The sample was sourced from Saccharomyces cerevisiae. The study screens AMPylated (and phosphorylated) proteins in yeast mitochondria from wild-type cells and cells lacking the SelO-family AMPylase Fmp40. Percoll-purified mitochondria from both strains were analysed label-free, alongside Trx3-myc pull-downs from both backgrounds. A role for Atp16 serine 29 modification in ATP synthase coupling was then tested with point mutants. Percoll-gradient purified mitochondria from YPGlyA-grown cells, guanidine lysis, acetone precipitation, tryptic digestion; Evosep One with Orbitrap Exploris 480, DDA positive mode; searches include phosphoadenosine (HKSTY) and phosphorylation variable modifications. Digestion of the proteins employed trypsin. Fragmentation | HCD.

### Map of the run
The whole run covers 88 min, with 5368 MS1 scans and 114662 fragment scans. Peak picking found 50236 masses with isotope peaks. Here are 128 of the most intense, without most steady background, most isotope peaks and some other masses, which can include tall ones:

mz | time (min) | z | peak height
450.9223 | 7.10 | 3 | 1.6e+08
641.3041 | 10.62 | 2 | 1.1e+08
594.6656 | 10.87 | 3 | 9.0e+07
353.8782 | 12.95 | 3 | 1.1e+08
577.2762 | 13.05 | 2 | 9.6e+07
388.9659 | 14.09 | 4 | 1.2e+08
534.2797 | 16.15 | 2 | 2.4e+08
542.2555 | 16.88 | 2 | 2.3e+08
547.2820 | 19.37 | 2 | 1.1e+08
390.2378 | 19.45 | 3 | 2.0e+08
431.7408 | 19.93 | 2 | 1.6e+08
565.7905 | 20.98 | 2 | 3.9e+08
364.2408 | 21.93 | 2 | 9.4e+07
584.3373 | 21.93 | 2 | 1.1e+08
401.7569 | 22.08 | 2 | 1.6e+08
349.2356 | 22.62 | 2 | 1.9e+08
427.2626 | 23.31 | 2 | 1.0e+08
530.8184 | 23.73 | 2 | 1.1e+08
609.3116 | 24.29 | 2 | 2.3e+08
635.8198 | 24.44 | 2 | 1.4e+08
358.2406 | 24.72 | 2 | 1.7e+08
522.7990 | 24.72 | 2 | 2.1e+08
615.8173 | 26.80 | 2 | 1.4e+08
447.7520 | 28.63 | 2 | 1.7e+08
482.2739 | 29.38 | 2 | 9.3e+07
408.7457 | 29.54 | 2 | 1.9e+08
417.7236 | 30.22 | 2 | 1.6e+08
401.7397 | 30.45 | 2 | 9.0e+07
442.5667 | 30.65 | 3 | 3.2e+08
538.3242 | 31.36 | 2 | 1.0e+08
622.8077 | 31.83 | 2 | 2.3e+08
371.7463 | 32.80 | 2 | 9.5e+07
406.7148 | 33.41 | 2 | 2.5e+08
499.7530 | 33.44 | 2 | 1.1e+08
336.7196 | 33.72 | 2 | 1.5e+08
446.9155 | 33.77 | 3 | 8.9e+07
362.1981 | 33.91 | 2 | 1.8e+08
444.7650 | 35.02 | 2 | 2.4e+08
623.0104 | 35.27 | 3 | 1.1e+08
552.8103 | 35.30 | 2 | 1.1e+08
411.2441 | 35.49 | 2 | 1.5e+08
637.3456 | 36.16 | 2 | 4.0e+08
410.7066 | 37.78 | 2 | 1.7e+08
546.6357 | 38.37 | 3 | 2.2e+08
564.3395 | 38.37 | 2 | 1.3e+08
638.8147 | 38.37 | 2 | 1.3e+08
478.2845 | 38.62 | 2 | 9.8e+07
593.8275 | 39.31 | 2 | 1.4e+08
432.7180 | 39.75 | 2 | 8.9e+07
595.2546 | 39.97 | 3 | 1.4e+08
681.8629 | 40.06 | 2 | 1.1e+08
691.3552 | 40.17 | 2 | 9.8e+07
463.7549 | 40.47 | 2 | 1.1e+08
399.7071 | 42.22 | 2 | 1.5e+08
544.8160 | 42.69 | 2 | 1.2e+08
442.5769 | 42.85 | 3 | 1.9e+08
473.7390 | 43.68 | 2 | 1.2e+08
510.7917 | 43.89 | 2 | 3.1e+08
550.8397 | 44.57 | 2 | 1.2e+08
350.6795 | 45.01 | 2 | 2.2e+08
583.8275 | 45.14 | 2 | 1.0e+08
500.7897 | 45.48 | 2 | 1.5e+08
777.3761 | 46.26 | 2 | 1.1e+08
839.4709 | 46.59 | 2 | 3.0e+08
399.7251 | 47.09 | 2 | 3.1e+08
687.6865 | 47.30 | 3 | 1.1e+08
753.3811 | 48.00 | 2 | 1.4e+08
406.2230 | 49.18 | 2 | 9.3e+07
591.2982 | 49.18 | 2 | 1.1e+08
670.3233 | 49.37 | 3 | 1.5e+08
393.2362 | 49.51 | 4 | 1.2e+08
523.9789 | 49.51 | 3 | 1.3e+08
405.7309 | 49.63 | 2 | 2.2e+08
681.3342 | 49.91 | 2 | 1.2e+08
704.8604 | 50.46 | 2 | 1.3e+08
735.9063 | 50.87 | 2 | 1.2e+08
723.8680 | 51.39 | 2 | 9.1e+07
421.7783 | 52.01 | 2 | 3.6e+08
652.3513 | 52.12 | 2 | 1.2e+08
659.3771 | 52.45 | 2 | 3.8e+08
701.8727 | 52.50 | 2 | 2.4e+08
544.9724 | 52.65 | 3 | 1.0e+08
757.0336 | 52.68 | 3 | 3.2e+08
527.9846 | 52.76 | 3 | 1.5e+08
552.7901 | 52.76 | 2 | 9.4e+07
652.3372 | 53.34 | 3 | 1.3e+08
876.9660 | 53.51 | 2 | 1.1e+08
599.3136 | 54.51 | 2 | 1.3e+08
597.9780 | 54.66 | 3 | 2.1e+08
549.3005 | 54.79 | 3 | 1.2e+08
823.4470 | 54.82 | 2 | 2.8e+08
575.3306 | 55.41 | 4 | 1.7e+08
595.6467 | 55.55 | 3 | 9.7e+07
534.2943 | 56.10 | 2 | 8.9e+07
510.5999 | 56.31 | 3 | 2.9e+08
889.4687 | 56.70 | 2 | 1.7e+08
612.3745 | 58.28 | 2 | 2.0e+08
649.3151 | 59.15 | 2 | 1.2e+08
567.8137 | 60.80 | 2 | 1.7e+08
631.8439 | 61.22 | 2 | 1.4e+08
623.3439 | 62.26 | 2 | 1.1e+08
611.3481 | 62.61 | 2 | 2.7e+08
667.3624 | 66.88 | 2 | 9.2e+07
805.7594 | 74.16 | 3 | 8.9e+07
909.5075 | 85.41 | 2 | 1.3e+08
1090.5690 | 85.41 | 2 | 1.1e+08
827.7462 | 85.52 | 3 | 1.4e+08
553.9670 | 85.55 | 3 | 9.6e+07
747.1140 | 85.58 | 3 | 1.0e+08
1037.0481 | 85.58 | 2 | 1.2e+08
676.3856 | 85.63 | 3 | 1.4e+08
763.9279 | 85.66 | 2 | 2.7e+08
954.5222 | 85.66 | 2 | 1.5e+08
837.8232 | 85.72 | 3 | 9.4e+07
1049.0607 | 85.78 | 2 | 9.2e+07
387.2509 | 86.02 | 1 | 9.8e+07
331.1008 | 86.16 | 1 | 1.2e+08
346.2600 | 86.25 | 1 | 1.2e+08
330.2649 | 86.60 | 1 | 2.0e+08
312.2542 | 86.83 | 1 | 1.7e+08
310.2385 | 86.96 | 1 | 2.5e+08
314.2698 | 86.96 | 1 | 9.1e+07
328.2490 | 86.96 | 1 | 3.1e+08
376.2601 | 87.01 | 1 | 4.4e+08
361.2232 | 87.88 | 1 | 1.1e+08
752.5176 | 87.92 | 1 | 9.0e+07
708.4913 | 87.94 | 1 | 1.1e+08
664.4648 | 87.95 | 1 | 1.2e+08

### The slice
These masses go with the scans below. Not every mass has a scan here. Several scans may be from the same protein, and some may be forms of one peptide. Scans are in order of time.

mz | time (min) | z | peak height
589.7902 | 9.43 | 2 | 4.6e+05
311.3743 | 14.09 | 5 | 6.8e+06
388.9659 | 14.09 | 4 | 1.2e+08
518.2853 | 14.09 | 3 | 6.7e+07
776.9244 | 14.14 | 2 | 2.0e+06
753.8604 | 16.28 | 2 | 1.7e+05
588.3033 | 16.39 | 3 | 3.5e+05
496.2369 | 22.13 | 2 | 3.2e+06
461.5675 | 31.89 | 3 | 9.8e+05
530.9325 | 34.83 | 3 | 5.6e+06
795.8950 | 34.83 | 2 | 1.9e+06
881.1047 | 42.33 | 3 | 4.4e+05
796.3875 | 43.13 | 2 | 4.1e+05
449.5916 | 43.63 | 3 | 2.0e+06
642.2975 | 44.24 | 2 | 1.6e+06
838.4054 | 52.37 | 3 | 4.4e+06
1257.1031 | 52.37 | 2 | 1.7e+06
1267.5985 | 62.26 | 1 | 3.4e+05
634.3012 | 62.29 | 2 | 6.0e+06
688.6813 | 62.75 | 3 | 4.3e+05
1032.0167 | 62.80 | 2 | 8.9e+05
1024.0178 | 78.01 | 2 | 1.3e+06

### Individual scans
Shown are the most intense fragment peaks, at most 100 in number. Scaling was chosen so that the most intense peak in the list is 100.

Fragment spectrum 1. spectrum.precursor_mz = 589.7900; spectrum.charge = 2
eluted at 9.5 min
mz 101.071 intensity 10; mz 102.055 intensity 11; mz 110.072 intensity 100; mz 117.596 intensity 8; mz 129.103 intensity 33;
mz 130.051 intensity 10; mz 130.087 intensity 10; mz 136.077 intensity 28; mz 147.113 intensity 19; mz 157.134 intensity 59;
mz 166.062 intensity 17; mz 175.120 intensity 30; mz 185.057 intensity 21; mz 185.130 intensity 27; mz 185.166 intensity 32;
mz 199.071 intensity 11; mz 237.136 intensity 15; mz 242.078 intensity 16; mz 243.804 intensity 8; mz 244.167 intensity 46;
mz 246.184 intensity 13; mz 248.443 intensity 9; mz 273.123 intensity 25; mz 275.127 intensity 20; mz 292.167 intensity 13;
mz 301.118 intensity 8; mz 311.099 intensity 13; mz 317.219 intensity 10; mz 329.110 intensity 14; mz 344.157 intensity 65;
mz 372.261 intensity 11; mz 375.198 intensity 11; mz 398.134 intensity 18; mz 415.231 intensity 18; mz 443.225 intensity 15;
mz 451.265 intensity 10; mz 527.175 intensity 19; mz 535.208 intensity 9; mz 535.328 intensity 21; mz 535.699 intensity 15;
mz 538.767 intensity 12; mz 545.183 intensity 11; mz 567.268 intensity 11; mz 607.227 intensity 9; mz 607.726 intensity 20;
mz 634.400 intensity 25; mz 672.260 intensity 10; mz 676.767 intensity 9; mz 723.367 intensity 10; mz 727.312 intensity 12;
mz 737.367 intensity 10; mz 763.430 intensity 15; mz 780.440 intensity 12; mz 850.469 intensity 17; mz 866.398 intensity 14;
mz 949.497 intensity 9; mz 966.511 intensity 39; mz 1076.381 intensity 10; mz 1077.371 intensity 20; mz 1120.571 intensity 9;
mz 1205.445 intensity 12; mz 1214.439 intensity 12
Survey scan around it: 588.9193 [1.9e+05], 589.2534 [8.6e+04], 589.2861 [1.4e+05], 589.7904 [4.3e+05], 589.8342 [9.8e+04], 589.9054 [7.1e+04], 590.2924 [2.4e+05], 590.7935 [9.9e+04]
Peak annotations: 147.11 y1 +K, 244.17 y2 +P, 372.26 y3 +K, 535.33 y4 +Y, 634.40 y5 +V, 763.43 y6 +E, 850.47 y7 +S, 185.06 b2 +SN[Ammonia-loss], 242.08 b3 +G, 329.11 b4 +S, 545.18 b6 +SE, 129.10 y1-18, 130.09 y1-17, 311.10 b4-18, 398.13 b5-18, 527.18 b6-18, 102.06 imm E, 136.08 imm Y
Putative IDs:
1) SN[Ammonia-loss]GSSEVYKPK (leaning)
Protein: Small ribosomal subunit protein uS11m (MRPS18, P42847), if the peptide is right

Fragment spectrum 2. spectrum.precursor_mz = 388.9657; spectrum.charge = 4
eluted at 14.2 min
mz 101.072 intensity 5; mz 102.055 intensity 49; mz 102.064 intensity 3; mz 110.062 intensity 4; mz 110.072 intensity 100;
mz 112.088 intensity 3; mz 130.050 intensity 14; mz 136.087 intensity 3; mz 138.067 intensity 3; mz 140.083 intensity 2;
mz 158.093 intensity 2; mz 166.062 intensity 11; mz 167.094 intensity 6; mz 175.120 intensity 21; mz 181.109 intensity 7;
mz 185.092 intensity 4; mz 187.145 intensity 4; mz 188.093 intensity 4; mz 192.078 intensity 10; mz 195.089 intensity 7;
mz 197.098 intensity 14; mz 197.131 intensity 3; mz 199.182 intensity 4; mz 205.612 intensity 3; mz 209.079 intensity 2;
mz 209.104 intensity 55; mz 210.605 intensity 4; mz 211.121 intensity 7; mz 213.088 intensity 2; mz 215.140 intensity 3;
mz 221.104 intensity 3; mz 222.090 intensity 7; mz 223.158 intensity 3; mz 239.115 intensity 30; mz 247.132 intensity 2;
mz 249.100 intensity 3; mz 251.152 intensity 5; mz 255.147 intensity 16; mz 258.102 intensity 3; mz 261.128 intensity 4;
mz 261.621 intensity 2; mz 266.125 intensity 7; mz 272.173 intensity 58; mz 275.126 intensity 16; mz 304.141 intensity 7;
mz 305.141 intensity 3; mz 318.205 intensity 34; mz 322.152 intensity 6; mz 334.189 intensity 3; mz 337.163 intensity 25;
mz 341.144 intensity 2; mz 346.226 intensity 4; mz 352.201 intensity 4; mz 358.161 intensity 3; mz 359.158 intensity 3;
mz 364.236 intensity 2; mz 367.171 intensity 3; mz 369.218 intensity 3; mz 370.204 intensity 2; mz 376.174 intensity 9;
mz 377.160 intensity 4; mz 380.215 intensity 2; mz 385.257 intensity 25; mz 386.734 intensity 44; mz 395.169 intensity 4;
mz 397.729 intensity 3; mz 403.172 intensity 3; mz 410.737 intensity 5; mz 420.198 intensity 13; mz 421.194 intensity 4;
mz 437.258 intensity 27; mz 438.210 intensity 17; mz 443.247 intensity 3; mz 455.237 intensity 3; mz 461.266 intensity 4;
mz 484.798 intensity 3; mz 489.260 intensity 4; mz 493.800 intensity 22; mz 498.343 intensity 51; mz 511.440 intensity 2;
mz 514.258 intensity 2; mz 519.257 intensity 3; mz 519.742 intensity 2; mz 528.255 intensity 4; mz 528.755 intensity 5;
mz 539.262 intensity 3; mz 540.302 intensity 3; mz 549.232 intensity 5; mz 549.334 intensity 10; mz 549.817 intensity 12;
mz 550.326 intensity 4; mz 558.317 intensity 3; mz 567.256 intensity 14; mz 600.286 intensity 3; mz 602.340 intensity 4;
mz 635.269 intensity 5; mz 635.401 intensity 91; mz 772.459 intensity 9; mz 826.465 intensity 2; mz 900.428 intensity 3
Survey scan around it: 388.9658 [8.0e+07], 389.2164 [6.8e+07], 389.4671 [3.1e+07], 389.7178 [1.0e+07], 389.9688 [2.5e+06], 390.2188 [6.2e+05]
Peak annotations: 175.12 y1 +R, 272.17 y2 +P, 385.26 y3 +L, 498.34 y4 +L, 635.40 y5 +H, 318.21 y5(2+), 772.46 y6 +H, 386.73 y6(2+), 437.26 y7(2+) +T, 493.80 y8(2+) +L, 558.32 y9(2+) +E, 209.10 b2 +AH, 337.16 b3 +Q, 438.21 b4 +T, 567.26 b5 +E, 528.26 b9(2+), 158.09 y1-17, 255.15 y2-17, 484.80 y8-18(2+), 420.20 b4-18, 210.61 b4-18(2+), 275.13 b5-18(2+), 900.43 b8-18, 519.74 b9-17(2+), 181.11 a2, 539.26 a5, 187.15 internal LT-28, 197.13 internal LT-18, 211.12 internal TH-28, 215.14 internal LT, 221.10 internal TH-18, 223.16 internal HL-28, 239.12 internal TH, 251.15 internal HL, 266.13 internal HQ, 334.19 internal LTH-18, 341.14 internal QTE-18, 352.20 internal LTH, 358.16 internal THH-18, 359.16 internal QTE, 364.24 internal HLL, 376.17 internal THH, 489.26 internal LTHH, 101.07 imm Q, 102.06 imm E, 110.07 imm H, 112.09 imm R-17, 528.76 b9(2+) isotope
Putative IDs:
1) AHQTELTHHLLPR (confident)
Protein: Cytochrome b-c1 complex subunit 7, mitochondrial (QCR7, P00128)

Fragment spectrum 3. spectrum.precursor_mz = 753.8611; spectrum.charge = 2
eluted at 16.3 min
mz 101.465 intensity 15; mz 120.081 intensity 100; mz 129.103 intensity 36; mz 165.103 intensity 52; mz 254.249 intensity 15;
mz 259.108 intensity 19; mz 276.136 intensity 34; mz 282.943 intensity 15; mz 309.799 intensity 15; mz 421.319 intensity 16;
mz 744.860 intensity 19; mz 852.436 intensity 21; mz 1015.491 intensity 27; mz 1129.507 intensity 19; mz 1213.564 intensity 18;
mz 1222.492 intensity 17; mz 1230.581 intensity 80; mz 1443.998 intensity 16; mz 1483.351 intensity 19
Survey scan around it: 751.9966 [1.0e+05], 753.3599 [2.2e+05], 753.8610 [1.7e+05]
Peak annotations: 852.44 y6, 1015.49 y7 +Y, 1230.58 y9 +TN, 276.14 b2 +FQ, 129.10 y1-18, 1213.56 y9-17, 259.11 b2-17, 120.08 imm F
Putative IDs:
1) FQTNYYREEQK with an M+1 precursor (fairly confident)
Protein: Uncharacterized protein YBR255C-A (YBR255C-A, Q3E776)

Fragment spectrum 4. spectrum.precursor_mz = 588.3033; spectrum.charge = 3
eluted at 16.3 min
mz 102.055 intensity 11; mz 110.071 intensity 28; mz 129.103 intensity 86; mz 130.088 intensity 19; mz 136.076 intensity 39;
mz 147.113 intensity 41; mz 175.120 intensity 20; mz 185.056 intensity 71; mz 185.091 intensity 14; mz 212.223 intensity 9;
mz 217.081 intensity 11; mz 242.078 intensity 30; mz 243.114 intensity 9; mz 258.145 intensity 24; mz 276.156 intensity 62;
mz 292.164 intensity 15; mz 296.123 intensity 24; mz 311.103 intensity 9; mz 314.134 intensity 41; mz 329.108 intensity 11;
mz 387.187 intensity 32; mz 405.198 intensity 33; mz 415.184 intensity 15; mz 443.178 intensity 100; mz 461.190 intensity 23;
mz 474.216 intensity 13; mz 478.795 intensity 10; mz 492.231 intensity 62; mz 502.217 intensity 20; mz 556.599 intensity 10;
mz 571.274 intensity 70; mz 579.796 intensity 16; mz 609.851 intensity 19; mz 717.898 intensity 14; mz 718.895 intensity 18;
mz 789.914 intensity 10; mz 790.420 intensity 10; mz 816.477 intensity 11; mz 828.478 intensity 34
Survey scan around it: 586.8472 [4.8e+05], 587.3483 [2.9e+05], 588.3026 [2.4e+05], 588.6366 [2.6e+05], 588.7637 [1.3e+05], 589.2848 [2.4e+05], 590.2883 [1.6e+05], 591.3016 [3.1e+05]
Peak annotations: 147.11 y1 +K, 828.48 y7, 478.80 y8(2+) +K, 609.85 y10(2+) +VY, 717.90 y12(2+) +SE, 789.91 y14(2+) +GS, 185.06 b2 +SN[Ammonia-loss], 242.08 b3 +G, 329.11 b4 +S, 129.10 y1-18, 130.09 y1-17, 311.10 b4-18, 387.19 internal KEE, 102.06 imm E, 136.08 imm Y, 790.42 y14(2+) isotope
Putative IDs:
1) SN[Ammonia-loss]GSSEVYKPKEEVVK (tentative)
Protein: Small ribosomal subunit protein uS11m (MRPS18, P42847), if the peptide is right

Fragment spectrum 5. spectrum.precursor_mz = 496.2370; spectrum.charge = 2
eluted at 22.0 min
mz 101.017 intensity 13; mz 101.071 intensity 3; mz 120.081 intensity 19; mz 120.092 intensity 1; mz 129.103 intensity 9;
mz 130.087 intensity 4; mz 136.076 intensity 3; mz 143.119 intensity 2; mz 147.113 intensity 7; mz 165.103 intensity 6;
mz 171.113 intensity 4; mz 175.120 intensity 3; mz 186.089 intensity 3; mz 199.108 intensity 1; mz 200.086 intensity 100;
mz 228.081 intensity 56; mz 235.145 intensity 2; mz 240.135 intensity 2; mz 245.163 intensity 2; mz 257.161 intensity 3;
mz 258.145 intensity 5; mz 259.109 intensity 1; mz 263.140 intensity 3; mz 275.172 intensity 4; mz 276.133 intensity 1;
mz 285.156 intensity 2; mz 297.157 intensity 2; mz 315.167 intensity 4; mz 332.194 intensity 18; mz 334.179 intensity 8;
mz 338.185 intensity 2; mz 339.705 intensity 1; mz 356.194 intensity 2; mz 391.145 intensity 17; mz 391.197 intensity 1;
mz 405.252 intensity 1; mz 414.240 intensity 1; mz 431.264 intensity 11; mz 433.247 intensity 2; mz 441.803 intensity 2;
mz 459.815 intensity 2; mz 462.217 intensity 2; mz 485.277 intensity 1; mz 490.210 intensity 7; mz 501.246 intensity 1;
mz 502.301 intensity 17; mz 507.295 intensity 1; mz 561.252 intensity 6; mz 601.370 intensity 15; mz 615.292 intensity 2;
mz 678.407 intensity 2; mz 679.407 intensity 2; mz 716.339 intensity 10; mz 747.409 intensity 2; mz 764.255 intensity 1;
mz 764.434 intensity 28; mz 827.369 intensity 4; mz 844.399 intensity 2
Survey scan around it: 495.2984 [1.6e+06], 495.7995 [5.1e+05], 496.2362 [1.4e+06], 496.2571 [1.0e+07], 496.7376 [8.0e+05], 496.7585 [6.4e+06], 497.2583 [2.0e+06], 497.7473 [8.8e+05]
Peak annotations: 175.12 y1 +R, 338.19 y2 +Y, 501.25 y3 +Y, 615.29 y4 +N, 716.34 y5 +T, 844.40 y6 +Q, 276.13 b2 +FQ, 827.37 y6-17, 259.11 b2-17, 101.07 imm Q, 120.08 imm F, 136.08 imm Y
Putative IDs:
1) FQTNYYR (fairly confident)
Protein: Uncharacterized protein YBR255C-A (YBR255C-A, Q3E776)

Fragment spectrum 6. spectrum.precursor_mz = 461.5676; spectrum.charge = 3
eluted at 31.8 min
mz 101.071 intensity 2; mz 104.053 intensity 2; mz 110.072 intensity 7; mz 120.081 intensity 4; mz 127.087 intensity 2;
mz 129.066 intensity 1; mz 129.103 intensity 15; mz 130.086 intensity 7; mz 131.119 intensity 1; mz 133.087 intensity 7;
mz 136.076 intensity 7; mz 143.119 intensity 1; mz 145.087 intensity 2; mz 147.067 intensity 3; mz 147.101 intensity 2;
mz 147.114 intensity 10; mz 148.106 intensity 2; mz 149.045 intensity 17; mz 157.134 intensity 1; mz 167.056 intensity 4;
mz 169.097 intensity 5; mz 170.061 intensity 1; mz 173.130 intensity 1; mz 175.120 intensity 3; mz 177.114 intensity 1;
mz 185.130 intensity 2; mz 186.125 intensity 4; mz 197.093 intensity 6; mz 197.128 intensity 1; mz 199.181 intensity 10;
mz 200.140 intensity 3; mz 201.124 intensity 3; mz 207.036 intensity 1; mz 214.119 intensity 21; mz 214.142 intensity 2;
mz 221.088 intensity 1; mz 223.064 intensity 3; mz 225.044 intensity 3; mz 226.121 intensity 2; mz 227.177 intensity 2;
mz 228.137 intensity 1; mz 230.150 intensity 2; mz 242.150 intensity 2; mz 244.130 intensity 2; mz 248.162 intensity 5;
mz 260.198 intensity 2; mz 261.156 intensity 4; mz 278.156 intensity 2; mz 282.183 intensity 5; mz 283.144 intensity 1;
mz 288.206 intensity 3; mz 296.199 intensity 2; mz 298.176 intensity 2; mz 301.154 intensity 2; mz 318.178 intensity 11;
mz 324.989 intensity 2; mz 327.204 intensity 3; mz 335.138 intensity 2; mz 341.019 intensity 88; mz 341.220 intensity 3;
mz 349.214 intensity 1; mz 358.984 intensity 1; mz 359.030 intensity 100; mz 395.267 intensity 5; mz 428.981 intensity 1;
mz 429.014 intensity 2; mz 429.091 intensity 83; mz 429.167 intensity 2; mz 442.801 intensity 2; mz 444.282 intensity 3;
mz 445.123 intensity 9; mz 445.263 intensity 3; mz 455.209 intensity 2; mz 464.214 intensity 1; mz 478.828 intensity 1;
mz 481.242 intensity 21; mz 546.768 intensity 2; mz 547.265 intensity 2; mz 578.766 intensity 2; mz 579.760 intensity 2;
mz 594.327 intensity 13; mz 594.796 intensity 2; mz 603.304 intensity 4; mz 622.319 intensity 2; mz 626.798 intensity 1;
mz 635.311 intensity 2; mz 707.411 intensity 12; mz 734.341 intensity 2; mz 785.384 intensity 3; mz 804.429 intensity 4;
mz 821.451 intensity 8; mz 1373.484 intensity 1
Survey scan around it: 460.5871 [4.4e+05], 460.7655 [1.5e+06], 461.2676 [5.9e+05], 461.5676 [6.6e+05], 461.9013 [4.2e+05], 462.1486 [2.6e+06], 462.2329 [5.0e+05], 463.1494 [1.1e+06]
Peak annotations: no ion series assigned
Putative IDs: unassigned
Several fragments fit a peptide of similar m/z: VNLLYGNK (2+, m/z 460.77): 147.11 y1, 214.12 b2, 261.16 y2, 318.18 y3, 327.20 b3, 481.24 y4, 594.33 y5, 707.41 y6, 821.45 y7

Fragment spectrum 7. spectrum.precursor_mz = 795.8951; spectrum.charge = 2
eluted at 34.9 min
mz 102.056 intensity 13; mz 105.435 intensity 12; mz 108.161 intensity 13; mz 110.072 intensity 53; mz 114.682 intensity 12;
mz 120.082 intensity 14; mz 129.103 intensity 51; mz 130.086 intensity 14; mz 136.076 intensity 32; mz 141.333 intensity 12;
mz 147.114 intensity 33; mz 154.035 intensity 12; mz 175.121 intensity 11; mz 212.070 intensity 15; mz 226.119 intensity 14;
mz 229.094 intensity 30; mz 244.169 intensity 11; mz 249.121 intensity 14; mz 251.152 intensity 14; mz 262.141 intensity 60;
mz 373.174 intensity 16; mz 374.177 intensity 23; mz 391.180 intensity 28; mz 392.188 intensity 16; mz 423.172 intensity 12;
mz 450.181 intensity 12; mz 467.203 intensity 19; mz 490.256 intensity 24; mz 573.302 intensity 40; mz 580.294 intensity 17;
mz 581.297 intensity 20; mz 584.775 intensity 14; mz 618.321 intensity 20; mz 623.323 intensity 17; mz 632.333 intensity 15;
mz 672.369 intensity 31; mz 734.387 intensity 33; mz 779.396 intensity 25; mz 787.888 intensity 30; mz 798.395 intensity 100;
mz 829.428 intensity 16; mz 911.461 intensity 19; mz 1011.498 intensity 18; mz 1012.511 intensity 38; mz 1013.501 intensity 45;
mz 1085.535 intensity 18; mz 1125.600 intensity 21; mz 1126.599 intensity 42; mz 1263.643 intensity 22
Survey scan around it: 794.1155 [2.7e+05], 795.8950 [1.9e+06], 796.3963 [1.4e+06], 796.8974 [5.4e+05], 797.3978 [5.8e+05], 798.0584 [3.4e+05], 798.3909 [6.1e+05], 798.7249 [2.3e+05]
Peak annotations: 147.11 y1 +K, 262.14 y2 +D, 391.18 y3 +E, 490.26 y4 +V, 1011.50 y9, 229.09 b2 +NN, 467.20 b4 +TH, 580.29 b5 +L, 129.10 y1-18, 130.09 y1-17, 373.17 y3-18, 212.07 b2-17, 450.18 b4-17, 102.06 imm E, 110.07 imm H, 120.08 imm F
Putative IDs:
1) NNTHLTFSSVVEDK (confident)
Protein: Small ribosomal subunit protein uS11m (MRPS18, P42847)

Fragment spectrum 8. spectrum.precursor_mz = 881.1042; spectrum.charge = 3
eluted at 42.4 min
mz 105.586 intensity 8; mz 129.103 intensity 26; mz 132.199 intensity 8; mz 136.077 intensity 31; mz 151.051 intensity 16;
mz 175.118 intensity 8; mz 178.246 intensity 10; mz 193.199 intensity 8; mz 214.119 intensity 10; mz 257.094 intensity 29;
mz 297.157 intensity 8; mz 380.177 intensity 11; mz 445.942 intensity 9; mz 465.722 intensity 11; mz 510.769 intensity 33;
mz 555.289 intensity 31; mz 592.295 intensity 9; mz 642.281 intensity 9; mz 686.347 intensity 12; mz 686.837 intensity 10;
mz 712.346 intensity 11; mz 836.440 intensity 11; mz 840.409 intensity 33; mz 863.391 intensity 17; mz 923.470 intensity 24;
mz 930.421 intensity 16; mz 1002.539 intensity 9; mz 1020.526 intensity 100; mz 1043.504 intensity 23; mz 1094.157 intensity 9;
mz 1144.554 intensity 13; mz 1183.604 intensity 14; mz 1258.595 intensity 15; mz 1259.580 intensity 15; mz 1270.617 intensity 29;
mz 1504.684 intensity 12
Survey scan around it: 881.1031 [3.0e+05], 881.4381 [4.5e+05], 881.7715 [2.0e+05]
Peak annotations: 836.44 y8, 923.47 y9 +S, 1020.53 y10 +P, 510.77 y10(2+), 592.30 y11(2+) +Y, 1270.62 y12 +S, 686.35 b6, 930.42 b8 +ED, 1043.50 b9 +I, 1144.55 b10 +T, 1258.60 b11 +N, 129.10 y1-18, 136.08 imm Y
Putative IDs:
1) KDISNQEDITNISYPSSSDSVLTK (fairly confident)
Protein: Small ribosomal subunit protein uS11m (MRPS18, P42847)

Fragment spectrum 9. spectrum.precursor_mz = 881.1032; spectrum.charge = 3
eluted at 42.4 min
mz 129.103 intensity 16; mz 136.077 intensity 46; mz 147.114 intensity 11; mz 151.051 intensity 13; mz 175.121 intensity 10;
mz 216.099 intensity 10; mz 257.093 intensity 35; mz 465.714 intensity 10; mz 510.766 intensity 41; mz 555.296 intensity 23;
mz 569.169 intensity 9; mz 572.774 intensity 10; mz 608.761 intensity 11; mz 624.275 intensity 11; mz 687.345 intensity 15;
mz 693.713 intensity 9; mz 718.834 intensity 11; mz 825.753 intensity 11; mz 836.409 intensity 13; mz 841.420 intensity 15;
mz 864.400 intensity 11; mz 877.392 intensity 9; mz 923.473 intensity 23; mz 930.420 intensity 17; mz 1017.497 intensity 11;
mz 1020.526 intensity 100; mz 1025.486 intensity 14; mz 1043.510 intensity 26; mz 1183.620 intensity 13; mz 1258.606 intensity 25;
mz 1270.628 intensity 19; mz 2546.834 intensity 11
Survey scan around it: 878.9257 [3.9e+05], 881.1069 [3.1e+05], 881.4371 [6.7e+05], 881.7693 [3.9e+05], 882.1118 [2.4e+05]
Same precursor as scan 8 and at about the same time. Recurring here: scan 8's b8, b9, b11, y9, y10, y10(2+) and y12.
Peak annotations: 147.11 y1 +K, 923.47 y9, 1020.53 y10 +P, 510.77 y10(2+), 1270.63 y12 +SY, 930.42 b8, 465.71 b8(2+), 1043.51 b9 +I, 572.77 b10(2+) +T, 1258.61 b11 +N, 129.10 y1-18, 1025.49 b9-18, 216.10 internal TN, 136.08 imm Y
Putative IDs:
1) KDISNQEDITNISYPSSSDSVLTK (fairly confident)
Protein: Small ribosomal subunit protein uS11m (MRPS18, P42847)

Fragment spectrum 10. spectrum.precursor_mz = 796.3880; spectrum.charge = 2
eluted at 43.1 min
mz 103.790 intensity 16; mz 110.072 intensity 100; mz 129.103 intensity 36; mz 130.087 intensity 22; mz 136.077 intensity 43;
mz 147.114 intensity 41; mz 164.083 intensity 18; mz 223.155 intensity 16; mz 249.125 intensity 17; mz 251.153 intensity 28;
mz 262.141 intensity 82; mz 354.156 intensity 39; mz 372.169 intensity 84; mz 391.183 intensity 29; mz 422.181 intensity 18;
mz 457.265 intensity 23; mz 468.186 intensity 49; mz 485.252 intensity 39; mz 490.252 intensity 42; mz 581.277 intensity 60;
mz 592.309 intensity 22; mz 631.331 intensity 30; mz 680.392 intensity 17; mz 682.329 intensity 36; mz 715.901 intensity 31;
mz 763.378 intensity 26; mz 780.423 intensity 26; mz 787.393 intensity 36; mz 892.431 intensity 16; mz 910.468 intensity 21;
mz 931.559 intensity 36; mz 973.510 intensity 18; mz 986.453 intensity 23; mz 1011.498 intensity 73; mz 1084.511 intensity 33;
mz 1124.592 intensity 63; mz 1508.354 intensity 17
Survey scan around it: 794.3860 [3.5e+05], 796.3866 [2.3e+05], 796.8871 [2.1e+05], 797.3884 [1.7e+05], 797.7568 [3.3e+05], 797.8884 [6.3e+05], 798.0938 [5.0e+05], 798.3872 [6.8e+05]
Compared with scan 7, this peptide measures about 0.99 Da heavier. Shared peaks include scan 7's y1, y2, y3, y4 and y9. Moved by the same mass: scan 7's b4 to 468.19, b5 to 581.28.
Peak annotations: 147.11 y1 +K, 262.14 y2 +D, 391.18 y3 +E, 490.25 y4 +V, 763.38 y7 +SSV, 910.47 y8 +F, 1011.50 y9 +T, 1124.59 y10 +L, 631.33 y11(2+) +H, 468.19 b4, 581.28 b5 +L, 682.33 b6 +T, 129.10 y1-18, 130.09 y1-17, 892.43 y8-18, 1084.51 b10-18, 787.39 precursor-18(2+), 223.16 internal HL-28, 249.13 internal TF, 251.15 internal HL, 110.07 imm H
Putative IDs:
1) N[Deamidated]NTHLTFSSVVEDK (tentative)
2) NN[Deamidated]THLTFSSVVEDK (tentative)
The peaks do not settle the modification site.
Protein: Small ribosomal subunit protein uS11m (MRPS18, P42847)

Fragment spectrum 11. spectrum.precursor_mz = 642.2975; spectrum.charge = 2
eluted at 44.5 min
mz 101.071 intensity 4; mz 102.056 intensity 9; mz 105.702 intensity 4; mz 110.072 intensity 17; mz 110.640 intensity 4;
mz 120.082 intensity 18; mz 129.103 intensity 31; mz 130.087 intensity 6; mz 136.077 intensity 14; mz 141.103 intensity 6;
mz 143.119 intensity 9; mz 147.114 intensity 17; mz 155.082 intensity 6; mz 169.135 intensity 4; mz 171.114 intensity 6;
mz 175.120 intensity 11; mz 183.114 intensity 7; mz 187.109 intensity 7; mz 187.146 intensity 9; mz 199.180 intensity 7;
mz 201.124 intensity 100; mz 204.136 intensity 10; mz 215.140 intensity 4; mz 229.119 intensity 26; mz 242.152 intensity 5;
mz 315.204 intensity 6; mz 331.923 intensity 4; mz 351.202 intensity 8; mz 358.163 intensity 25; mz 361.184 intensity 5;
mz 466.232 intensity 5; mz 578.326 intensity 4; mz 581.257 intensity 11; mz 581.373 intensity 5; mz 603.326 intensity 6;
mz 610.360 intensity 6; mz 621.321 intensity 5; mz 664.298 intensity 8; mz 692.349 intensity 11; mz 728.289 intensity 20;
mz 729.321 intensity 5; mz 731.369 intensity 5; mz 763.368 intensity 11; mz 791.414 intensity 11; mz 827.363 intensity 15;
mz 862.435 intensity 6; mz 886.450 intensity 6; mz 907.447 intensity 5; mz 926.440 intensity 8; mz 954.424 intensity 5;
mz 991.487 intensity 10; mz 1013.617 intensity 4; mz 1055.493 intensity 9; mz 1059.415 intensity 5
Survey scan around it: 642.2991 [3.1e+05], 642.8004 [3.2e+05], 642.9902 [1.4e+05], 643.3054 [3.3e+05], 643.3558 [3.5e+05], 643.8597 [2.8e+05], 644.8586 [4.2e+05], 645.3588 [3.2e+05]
Peak annotations: 147.11 y1 +K, 204.14 y2 +G, 351.20 y3 +F, 466.23 y4 +D, 581.26 y5 +D, 728.29 y6 +M[Oxidation], 827.36 y7 +V, 926.44 y8 +V, 229.12 b2 +DI, 358.16 b3 +E, 129.10 y1-18, 130.09 y1-17, 187.11 y2-17, 664.30 y6-64, 763.37 y7-64, 862.44 y8-64, 201.12 a2, 102.06 imm E, 120.08 imm F
Putative IDs:
1) DIEVVM[Oxidation]DDFGK (confident)
Protein: Small ribosomal subunit protein uS11m (MRPS18, P42847)

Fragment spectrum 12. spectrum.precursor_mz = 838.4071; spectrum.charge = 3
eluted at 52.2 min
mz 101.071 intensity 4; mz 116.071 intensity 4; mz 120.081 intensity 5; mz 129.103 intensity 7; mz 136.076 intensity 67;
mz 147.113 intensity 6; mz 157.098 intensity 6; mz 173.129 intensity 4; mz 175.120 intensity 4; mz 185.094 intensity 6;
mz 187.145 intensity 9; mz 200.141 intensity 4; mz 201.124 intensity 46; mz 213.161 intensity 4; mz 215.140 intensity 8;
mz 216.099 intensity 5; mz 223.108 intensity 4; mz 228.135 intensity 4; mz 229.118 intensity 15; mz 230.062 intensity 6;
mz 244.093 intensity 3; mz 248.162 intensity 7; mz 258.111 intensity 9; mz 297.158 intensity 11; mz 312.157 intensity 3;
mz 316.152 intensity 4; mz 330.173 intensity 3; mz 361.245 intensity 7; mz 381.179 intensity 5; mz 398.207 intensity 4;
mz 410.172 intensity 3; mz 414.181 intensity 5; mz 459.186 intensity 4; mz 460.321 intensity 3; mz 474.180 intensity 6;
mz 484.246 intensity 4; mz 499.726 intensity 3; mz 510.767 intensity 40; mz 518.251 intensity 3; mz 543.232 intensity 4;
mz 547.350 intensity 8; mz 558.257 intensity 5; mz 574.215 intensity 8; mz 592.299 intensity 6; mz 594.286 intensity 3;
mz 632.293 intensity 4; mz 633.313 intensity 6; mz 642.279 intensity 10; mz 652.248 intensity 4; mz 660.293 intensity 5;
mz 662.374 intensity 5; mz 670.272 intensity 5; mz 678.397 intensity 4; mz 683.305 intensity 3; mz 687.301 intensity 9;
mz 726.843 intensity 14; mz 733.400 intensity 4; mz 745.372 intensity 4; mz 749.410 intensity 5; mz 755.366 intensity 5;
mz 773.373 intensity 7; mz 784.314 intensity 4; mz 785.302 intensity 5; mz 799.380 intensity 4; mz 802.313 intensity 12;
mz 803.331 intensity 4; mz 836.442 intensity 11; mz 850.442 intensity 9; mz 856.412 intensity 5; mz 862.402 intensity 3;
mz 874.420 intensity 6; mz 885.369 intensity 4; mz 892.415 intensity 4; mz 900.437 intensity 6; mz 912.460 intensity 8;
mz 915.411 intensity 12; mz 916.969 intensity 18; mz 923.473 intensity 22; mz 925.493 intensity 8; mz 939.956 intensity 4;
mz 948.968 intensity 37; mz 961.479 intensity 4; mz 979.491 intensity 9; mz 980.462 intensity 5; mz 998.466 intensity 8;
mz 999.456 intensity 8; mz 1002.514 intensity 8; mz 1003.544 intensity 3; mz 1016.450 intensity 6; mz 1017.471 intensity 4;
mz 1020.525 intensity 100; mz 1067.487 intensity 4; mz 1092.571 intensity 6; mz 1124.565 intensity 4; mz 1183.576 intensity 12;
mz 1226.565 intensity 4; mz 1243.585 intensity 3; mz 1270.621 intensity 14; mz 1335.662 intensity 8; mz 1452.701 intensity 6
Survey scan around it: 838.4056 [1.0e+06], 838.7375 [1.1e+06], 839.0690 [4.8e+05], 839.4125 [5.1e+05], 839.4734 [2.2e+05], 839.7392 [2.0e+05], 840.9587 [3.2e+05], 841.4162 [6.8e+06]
Relative to scan 9, the neutral mass is about 128.09 Da lighter. Shared peaks include that scan's y1, y9, y10, y10(2+) and y12. Moved by the same mass: scan 9's b9 to 915.41 (b8 here).
Peak annotations: 147.11 y1 +K, 248.16 y2 +T, 361.25 y3 +L, 460.32 y4 +V, 547.35 y5 +S, 662.37 y6 +D, 749.41 y7 +S, 836.44 y8 +S, 923.47 y9 +S, 1020.53 y10 +P, 510.77 y10(2+), 1183.58 y11 +Y, 592.30 y11(2+), 1270.62 y12 +S, 229.12 b2 +DI, 316.15 b3 +S, 558.26 b5 +NQ, 687.30 b6 +E, 915.41 b8 +DI, 1016.45 b9 +T, 1243.59 b11 +NI, 129.10 y1-18, 116.07 y2-17(2+), 1002.51 y10-18, 670.27 b6-17, 784.31 b7-18, 785.30 b7-17, 1226.57 b11-17, 201.12 a2, 157.10 internal PS-28, 185.09 internal PS, 187.15 internal IT-28, 200.14 internal NI-28, 213.16 internal VL, 215.14 internal IT, 216.10 internal TN, 228.14 internal NI, 258.11 internal QE, 459.19 internal SNQE, 101.07 imm Q, 136.08 imm Y
Putative IDs:
1) DISNQEDITNISYPSSSDSVLTK (confident)
Protein: Small ribosomal subunit protein uS11m (MRPS18, P42847)

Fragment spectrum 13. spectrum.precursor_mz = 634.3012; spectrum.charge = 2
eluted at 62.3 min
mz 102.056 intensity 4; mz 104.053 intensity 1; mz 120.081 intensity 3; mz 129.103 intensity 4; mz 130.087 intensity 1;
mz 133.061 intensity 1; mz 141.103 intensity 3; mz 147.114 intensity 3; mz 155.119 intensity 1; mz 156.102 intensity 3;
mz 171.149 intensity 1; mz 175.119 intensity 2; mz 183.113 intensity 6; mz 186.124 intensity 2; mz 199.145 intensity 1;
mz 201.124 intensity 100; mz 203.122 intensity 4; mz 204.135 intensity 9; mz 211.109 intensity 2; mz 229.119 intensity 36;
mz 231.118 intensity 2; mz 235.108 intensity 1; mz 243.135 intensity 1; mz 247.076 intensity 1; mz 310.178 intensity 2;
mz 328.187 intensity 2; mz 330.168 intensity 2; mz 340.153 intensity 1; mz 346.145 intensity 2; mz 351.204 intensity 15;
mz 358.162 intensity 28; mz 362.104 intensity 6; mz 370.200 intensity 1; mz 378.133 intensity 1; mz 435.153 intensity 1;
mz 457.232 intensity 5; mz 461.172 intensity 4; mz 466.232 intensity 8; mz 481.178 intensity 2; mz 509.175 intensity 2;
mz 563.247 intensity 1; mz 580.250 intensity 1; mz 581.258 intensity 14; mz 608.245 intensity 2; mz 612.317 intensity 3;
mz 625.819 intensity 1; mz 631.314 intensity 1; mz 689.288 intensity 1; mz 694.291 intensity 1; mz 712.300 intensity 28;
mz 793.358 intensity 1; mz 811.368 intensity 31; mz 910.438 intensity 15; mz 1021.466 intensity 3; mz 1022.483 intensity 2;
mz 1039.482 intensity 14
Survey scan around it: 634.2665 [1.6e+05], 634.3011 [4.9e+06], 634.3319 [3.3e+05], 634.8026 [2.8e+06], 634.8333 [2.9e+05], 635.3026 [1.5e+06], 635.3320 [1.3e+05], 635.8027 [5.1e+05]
Against scan 11, the neutral mass is about 15.99 Da lighter. The peaks in common include that scan's b2, b3, y1, y2, y3, y4 and y5. Moved by the same mass: that scan's y6 to 712.30, y7 to 811.37, y8 to 910.44.
Peak annotations: 147.11 y1 +K, 204.14 y2 +G, 351.20 y3 +F, 466.23 y4 +D, 581.26 y5 +D, 712.30 y6 +M, 811.37 y7 +V, 910.44 y8 +V, 1039.48 y9 +E, 229.12 b2 +DI, 358.16 b3 +E, 457.23 b4 +V, 129.10 y1-18, 130.09 y1-17, 186.12 y2-18, 563.25 y5-18, 694.29 y6-18, 793.36 y7-18, 1021.47 y9-18, 211.11 b2-18, 340.15 b3-18, 201.12 a2, 330.17 a3, 171.15 internal VV-28, 199.15 internal VV, 203.12 internal VM-28, 231.12 internal VM, 243.14 internal IE, 247.08 internal MD, 310.18 internal EVV-18, 328.19 internal EVV, 346.15 internal VMD, 362.10 internal MDD, 378.13 internal DDF, 435.15 internal DDFG, 461.17 internal VMDD, 509.18 internal MDDF, 102.06 imm E, 104.05 imm M, 120.08 imm F
Putative IDs:
1) DIEVVMDDFGK (confident)
Protein: Small ribosomal subunit protein uS11m (MRPS18, P42847)

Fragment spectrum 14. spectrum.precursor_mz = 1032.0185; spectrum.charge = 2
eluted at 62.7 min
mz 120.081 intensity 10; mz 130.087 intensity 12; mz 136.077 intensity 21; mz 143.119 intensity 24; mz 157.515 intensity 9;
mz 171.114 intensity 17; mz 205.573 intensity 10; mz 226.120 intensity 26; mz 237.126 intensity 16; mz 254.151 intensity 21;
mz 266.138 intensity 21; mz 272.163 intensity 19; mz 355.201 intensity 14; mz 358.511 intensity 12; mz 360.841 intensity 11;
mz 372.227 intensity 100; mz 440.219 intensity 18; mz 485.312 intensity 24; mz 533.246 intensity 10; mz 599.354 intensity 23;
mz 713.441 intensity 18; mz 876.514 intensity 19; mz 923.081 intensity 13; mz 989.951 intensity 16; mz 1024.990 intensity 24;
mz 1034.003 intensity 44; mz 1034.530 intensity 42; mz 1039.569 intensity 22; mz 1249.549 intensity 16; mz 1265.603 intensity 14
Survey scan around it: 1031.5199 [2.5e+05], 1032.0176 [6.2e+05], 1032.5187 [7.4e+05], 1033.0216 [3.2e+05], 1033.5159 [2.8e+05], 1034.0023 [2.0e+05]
Peak annotations: 372.23 y3 +PQK, 485.31 y4 +L, 599.35 y5 +N, 171.11 b2 +GL, 272.16 b3 +T, 130.09 y1-17, 355.20 y3-17, 254.15 b3-18, 143.12 a2, 226.12 internal PQ, 440.22 internal LYY, 136.08 imm Y
Putative IDs:
1) GLTYNDTM[Oxidation]LYYLNLPQK (fairly confident)
Protein: Small ribosomal subunit protein uS11m (MRPS18, P42847)

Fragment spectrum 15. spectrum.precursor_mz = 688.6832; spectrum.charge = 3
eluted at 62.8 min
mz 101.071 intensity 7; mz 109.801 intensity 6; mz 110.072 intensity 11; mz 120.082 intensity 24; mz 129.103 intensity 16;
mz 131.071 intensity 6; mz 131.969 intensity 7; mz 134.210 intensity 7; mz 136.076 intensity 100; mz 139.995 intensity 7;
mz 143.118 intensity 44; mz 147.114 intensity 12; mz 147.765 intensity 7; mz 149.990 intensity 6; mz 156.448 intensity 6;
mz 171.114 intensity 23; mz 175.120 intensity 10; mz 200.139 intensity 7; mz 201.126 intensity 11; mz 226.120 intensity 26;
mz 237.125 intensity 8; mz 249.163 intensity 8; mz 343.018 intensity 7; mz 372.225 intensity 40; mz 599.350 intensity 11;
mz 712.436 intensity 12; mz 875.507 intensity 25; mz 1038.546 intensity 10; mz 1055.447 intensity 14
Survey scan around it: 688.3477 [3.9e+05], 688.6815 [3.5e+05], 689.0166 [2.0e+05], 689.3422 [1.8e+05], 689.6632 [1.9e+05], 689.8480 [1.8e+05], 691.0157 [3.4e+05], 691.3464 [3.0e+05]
Peak annotations: 147.11 y1 +K, 372.23 y3 +PQ, 599.35 y5 +NL, 712.44 y6 +L, 875.51 y7 +Y, 1038.55 y8 +Y, 171.11 b2 +GL, 129.10 y1-18, 143.12 a2, 226.12 internal PQ, 101.07 imm Q, 136.08 imm Y
Putative IDs:
1) GLTYNDTM[Oxidation]LYYLNLPQK with an M+1 precursor (fairly confident)
Protein: Small ribosomal subunit protein uS11m (MRPS18, P42847)

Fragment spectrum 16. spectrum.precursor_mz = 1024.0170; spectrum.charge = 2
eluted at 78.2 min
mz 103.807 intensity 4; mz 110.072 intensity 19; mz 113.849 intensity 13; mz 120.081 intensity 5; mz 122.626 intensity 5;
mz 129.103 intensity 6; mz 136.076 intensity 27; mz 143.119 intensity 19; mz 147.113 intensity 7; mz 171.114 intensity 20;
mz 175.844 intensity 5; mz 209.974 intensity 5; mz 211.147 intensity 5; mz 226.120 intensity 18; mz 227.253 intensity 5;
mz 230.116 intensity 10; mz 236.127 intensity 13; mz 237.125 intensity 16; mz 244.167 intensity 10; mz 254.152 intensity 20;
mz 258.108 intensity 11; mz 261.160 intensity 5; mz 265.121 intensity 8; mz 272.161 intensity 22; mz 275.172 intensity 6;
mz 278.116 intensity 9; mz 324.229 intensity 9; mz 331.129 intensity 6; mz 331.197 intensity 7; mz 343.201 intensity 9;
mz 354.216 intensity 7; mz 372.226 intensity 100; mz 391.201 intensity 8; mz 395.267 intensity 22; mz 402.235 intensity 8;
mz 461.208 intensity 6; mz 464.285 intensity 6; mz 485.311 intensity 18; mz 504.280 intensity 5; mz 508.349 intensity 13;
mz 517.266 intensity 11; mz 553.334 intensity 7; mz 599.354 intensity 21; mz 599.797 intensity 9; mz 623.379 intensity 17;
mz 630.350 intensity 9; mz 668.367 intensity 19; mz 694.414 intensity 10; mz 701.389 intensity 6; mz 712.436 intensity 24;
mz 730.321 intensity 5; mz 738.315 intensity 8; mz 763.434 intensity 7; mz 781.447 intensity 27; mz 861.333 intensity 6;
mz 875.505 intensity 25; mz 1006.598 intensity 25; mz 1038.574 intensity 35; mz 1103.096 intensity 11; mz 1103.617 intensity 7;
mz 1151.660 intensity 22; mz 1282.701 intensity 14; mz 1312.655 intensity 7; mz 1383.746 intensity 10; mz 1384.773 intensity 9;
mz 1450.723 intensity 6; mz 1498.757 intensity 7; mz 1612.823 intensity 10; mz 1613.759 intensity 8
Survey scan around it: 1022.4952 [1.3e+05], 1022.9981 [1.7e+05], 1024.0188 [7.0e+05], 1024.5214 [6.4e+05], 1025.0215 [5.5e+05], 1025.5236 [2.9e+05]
Relative to scan 14, this peptide measures about 16.00 Da lighter. The peaks in common include that scan's b2, b3, y3, y4 and y5.
Peak annotations: 147.11 y1 +K, 275.17 y2 +Q, 372.23 y3 +P, 485.31 y4 +L, 599.35 y5 +N, 712.44 y6 +L, 875.51 y7 +Y, 1038.57 y8 +Y, 1151.66 y9 +L, 1282.70 y10 +M, 1383.75 y11 +T, 1498.76 y12 +D, 1612.82 y13 +N, 171.11 b2 +GL, 272.16 b3 +T, 129.10 y1-18, 354.22 y3-18, 254.15 b3-18, 143.12 a2, 244.17 a3, 211.15 internal LP, 226.12 internal PQ, 237.13 internal TY-28, 265.12 internal TY, 278.12 internal YN, 331.13 internal NDT, 391.20 internal YLN, 461.21 internal DTML, 504.28 internal YLNL, 136.08 imm Y
Putative IDs:
1) GLTYNDTMLYYLNLPQK (confident)
Protein: Small ribosomal subunit protein uS11m (MRPS18, P42847)

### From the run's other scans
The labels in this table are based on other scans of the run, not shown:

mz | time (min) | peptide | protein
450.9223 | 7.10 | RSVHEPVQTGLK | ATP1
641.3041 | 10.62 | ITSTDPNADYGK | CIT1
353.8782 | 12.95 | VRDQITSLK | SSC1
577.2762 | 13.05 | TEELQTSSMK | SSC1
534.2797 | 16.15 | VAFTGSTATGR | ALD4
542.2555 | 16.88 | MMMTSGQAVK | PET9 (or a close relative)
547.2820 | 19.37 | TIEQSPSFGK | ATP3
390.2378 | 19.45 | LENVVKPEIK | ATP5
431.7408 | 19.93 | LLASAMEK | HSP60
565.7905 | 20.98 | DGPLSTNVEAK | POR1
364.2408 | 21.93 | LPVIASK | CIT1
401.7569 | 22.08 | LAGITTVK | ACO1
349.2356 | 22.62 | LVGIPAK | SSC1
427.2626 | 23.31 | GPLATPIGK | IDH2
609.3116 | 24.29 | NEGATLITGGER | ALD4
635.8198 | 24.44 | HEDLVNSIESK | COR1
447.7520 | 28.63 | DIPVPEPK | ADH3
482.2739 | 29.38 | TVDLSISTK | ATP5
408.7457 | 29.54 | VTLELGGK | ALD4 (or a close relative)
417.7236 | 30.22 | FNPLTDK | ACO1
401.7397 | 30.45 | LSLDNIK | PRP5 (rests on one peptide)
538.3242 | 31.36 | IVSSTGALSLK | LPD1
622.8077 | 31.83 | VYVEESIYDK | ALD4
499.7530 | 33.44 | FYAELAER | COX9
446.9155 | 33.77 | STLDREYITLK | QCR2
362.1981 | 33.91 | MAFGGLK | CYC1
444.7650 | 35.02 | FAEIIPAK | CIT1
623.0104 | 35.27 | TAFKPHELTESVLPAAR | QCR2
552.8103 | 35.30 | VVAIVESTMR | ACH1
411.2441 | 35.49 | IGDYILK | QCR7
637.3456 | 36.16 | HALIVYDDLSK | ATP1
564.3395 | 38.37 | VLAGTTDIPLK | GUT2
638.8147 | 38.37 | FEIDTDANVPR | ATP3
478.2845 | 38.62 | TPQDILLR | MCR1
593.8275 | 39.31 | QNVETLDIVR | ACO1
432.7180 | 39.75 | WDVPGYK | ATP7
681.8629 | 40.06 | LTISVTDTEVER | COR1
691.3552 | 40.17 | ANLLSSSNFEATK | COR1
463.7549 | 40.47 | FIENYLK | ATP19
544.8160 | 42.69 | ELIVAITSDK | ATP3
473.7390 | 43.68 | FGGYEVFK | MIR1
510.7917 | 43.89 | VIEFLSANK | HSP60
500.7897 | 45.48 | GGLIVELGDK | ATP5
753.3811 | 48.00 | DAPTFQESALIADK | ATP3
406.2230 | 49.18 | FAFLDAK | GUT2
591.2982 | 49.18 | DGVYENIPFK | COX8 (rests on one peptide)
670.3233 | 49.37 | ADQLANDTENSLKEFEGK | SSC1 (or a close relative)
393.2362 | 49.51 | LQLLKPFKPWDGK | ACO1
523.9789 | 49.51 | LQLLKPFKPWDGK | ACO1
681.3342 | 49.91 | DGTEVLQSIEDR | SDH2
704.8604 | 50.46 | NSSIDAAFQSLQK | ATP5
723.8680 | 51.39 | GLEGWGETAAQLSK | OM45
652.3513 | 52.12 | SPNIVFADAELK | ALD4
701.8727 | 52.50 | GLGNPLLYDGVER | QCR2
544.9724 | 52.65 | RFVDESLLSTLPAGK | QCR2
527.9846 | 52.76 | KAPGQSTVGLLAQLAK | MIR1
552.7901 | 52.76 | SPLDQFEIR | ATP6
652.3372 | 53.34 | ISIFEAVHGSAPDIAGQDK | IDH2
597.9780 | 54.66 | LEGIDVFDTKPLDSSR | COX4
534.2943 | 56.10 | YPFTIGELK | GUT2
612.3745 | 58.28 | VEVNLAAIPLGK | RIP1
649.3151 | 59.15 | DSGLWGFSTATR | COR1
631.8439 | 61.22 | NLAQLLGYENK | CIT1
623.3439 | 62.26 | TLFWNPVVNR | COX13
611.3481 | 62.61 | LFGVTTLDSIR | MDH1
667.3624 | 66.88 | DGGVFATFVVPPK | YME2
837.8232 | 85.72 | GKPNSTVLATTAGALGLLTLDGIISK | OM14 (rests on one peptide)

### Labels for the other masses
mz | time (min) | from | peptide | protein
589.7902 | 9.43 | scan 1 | SN[Ammonia-loss]GSSEVYKPK (uncertain) | MRPS18, if the peptide is right
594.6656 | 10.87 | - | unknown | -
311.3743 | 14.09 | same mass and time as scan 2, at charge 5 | AHQTELTHHLLPR | QCR7
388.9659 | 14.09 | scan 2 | AHQTELTHHLLPR | QCR7
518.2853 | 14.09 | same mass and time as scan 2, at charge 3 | AHQTELTHHLLPR | QCR7
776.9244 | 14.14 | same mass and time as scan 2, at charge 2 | AHQTELTHHLLPR | QCR7
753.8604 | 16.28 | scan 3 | FQTNYYREEQK with an M+1 precursor | YBR255C-A
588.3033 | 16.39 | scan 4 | SN[Ammonia-loss]GSSEVYKPKEEVVK (only a guess) | MRPS18, if the peptide is right
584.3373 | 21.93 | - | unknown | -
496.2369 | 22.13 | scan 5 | FQTNYYR | YBR255C-A
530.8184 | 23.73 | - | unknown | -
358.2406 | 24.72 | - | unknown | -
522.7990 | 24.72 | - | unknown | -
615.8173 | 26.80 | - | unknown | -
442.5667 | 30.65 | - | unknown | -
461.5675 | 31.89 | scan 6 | unknown | -
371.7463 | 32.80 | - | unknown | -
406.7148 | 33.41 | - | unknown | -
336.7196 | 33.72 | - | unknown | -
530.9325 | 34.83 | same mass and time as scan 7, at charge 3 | NNTHLTFSSVVEDK | MRPS18
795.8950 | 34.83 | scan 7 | NNTHLTFSSVVEDK | MRPS18
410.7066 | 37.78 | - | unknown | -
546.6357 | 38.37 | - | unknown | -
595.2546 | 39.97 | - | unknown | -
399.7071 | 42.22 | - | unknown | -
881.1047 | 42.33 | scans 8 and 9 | KDISNQEDITNISYPSSSDSVLTK | MRPS18
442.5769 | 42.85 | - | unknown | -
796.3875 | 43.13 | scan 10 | N[Deamidated]NTHLTFSSVVEDK (site uncertain) | MRPS18
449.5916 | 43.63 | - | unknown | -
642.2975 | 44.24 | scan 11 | DIEVVM[Oxidation]DDFGK | MRPS18
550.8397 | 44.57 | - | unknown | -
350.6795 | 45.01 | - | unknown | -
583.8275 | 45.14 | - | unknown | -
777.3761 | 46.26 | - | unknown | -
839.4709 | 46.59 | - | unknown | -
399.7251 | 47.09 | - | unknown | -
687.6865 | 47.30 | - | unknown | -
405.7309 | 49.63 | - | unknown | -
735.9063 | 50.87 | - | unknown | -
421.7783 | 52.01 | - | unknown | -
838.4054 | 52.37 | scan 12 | DISNQEDITNISYPSSSDSVLTK | MRPS18
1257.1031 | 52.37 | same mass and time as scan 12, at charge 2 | DISNQEDITNISYPSSSDSVLTK | MRPS18
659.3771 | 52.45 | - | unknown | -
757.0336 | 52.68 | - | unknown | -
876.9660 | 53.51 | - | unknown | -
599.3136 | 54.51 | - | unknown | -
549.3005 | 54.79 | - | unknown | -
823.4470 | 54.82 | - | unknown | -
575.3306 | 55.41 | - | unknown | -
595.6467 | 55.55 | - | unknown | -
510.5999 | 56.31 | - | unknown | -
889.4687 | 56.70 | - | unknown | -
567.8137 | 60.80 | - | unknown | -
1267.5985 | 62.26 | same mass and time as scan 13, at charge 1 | DIEVVMDDFGK | MRPS18
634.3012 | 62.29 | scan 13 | DIEVVMDDFGK | MRPS18
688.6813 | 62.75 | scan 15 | GLTYNDTM[Oxidation]LYYLNLPQK with an M+1 precursor | MRPS18
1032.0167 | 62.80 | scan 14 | GLTYNDTM[Oxidation]LYYLNLPQK | MRPS18
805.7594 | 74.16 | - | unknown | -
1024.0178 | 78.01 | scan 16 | GLTYNDTMLYYLNLPQK | MRPS18
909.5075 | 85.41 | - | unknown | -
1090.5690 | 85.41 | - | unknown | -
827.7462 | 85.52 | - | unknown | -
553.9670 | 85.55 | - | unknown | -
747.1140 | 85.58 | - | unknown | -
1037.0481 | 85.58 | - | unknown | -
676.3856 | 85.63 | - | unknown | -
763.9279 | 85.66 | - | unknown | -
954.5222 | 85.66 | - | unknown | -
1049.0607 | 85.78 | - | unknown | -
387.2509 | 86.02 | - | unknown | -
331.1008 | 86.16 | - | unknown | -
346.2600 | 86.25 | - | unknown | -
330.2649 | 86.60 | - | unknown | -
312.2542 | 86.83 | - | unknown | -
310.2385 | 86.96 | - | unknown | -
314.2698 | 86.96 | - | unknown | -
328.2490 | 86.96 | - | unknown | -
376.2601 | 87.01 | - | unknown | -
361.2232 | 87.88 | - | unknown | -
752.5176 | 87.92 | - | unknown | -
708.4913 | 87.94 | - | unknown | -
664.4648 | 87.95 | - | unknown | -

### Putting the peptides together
- Scans 3 and 5: 2 peptides of Uncharacterized protein YBR255C-A (YBR255C-A, Q3E776). These scans cover residues 82-92 of its 120 residues.
- Scans 7, 8, 9, 10, 11, 12, 13, 14, 15 and 16: 5 peptides of Small ribosomal subunit protein uS11m (MRPS18, P42847). These scans cover residues 36-59, 85-98, 105-121 and 164-174 of its 217 residues. Scans 1 and 4 may belong here too.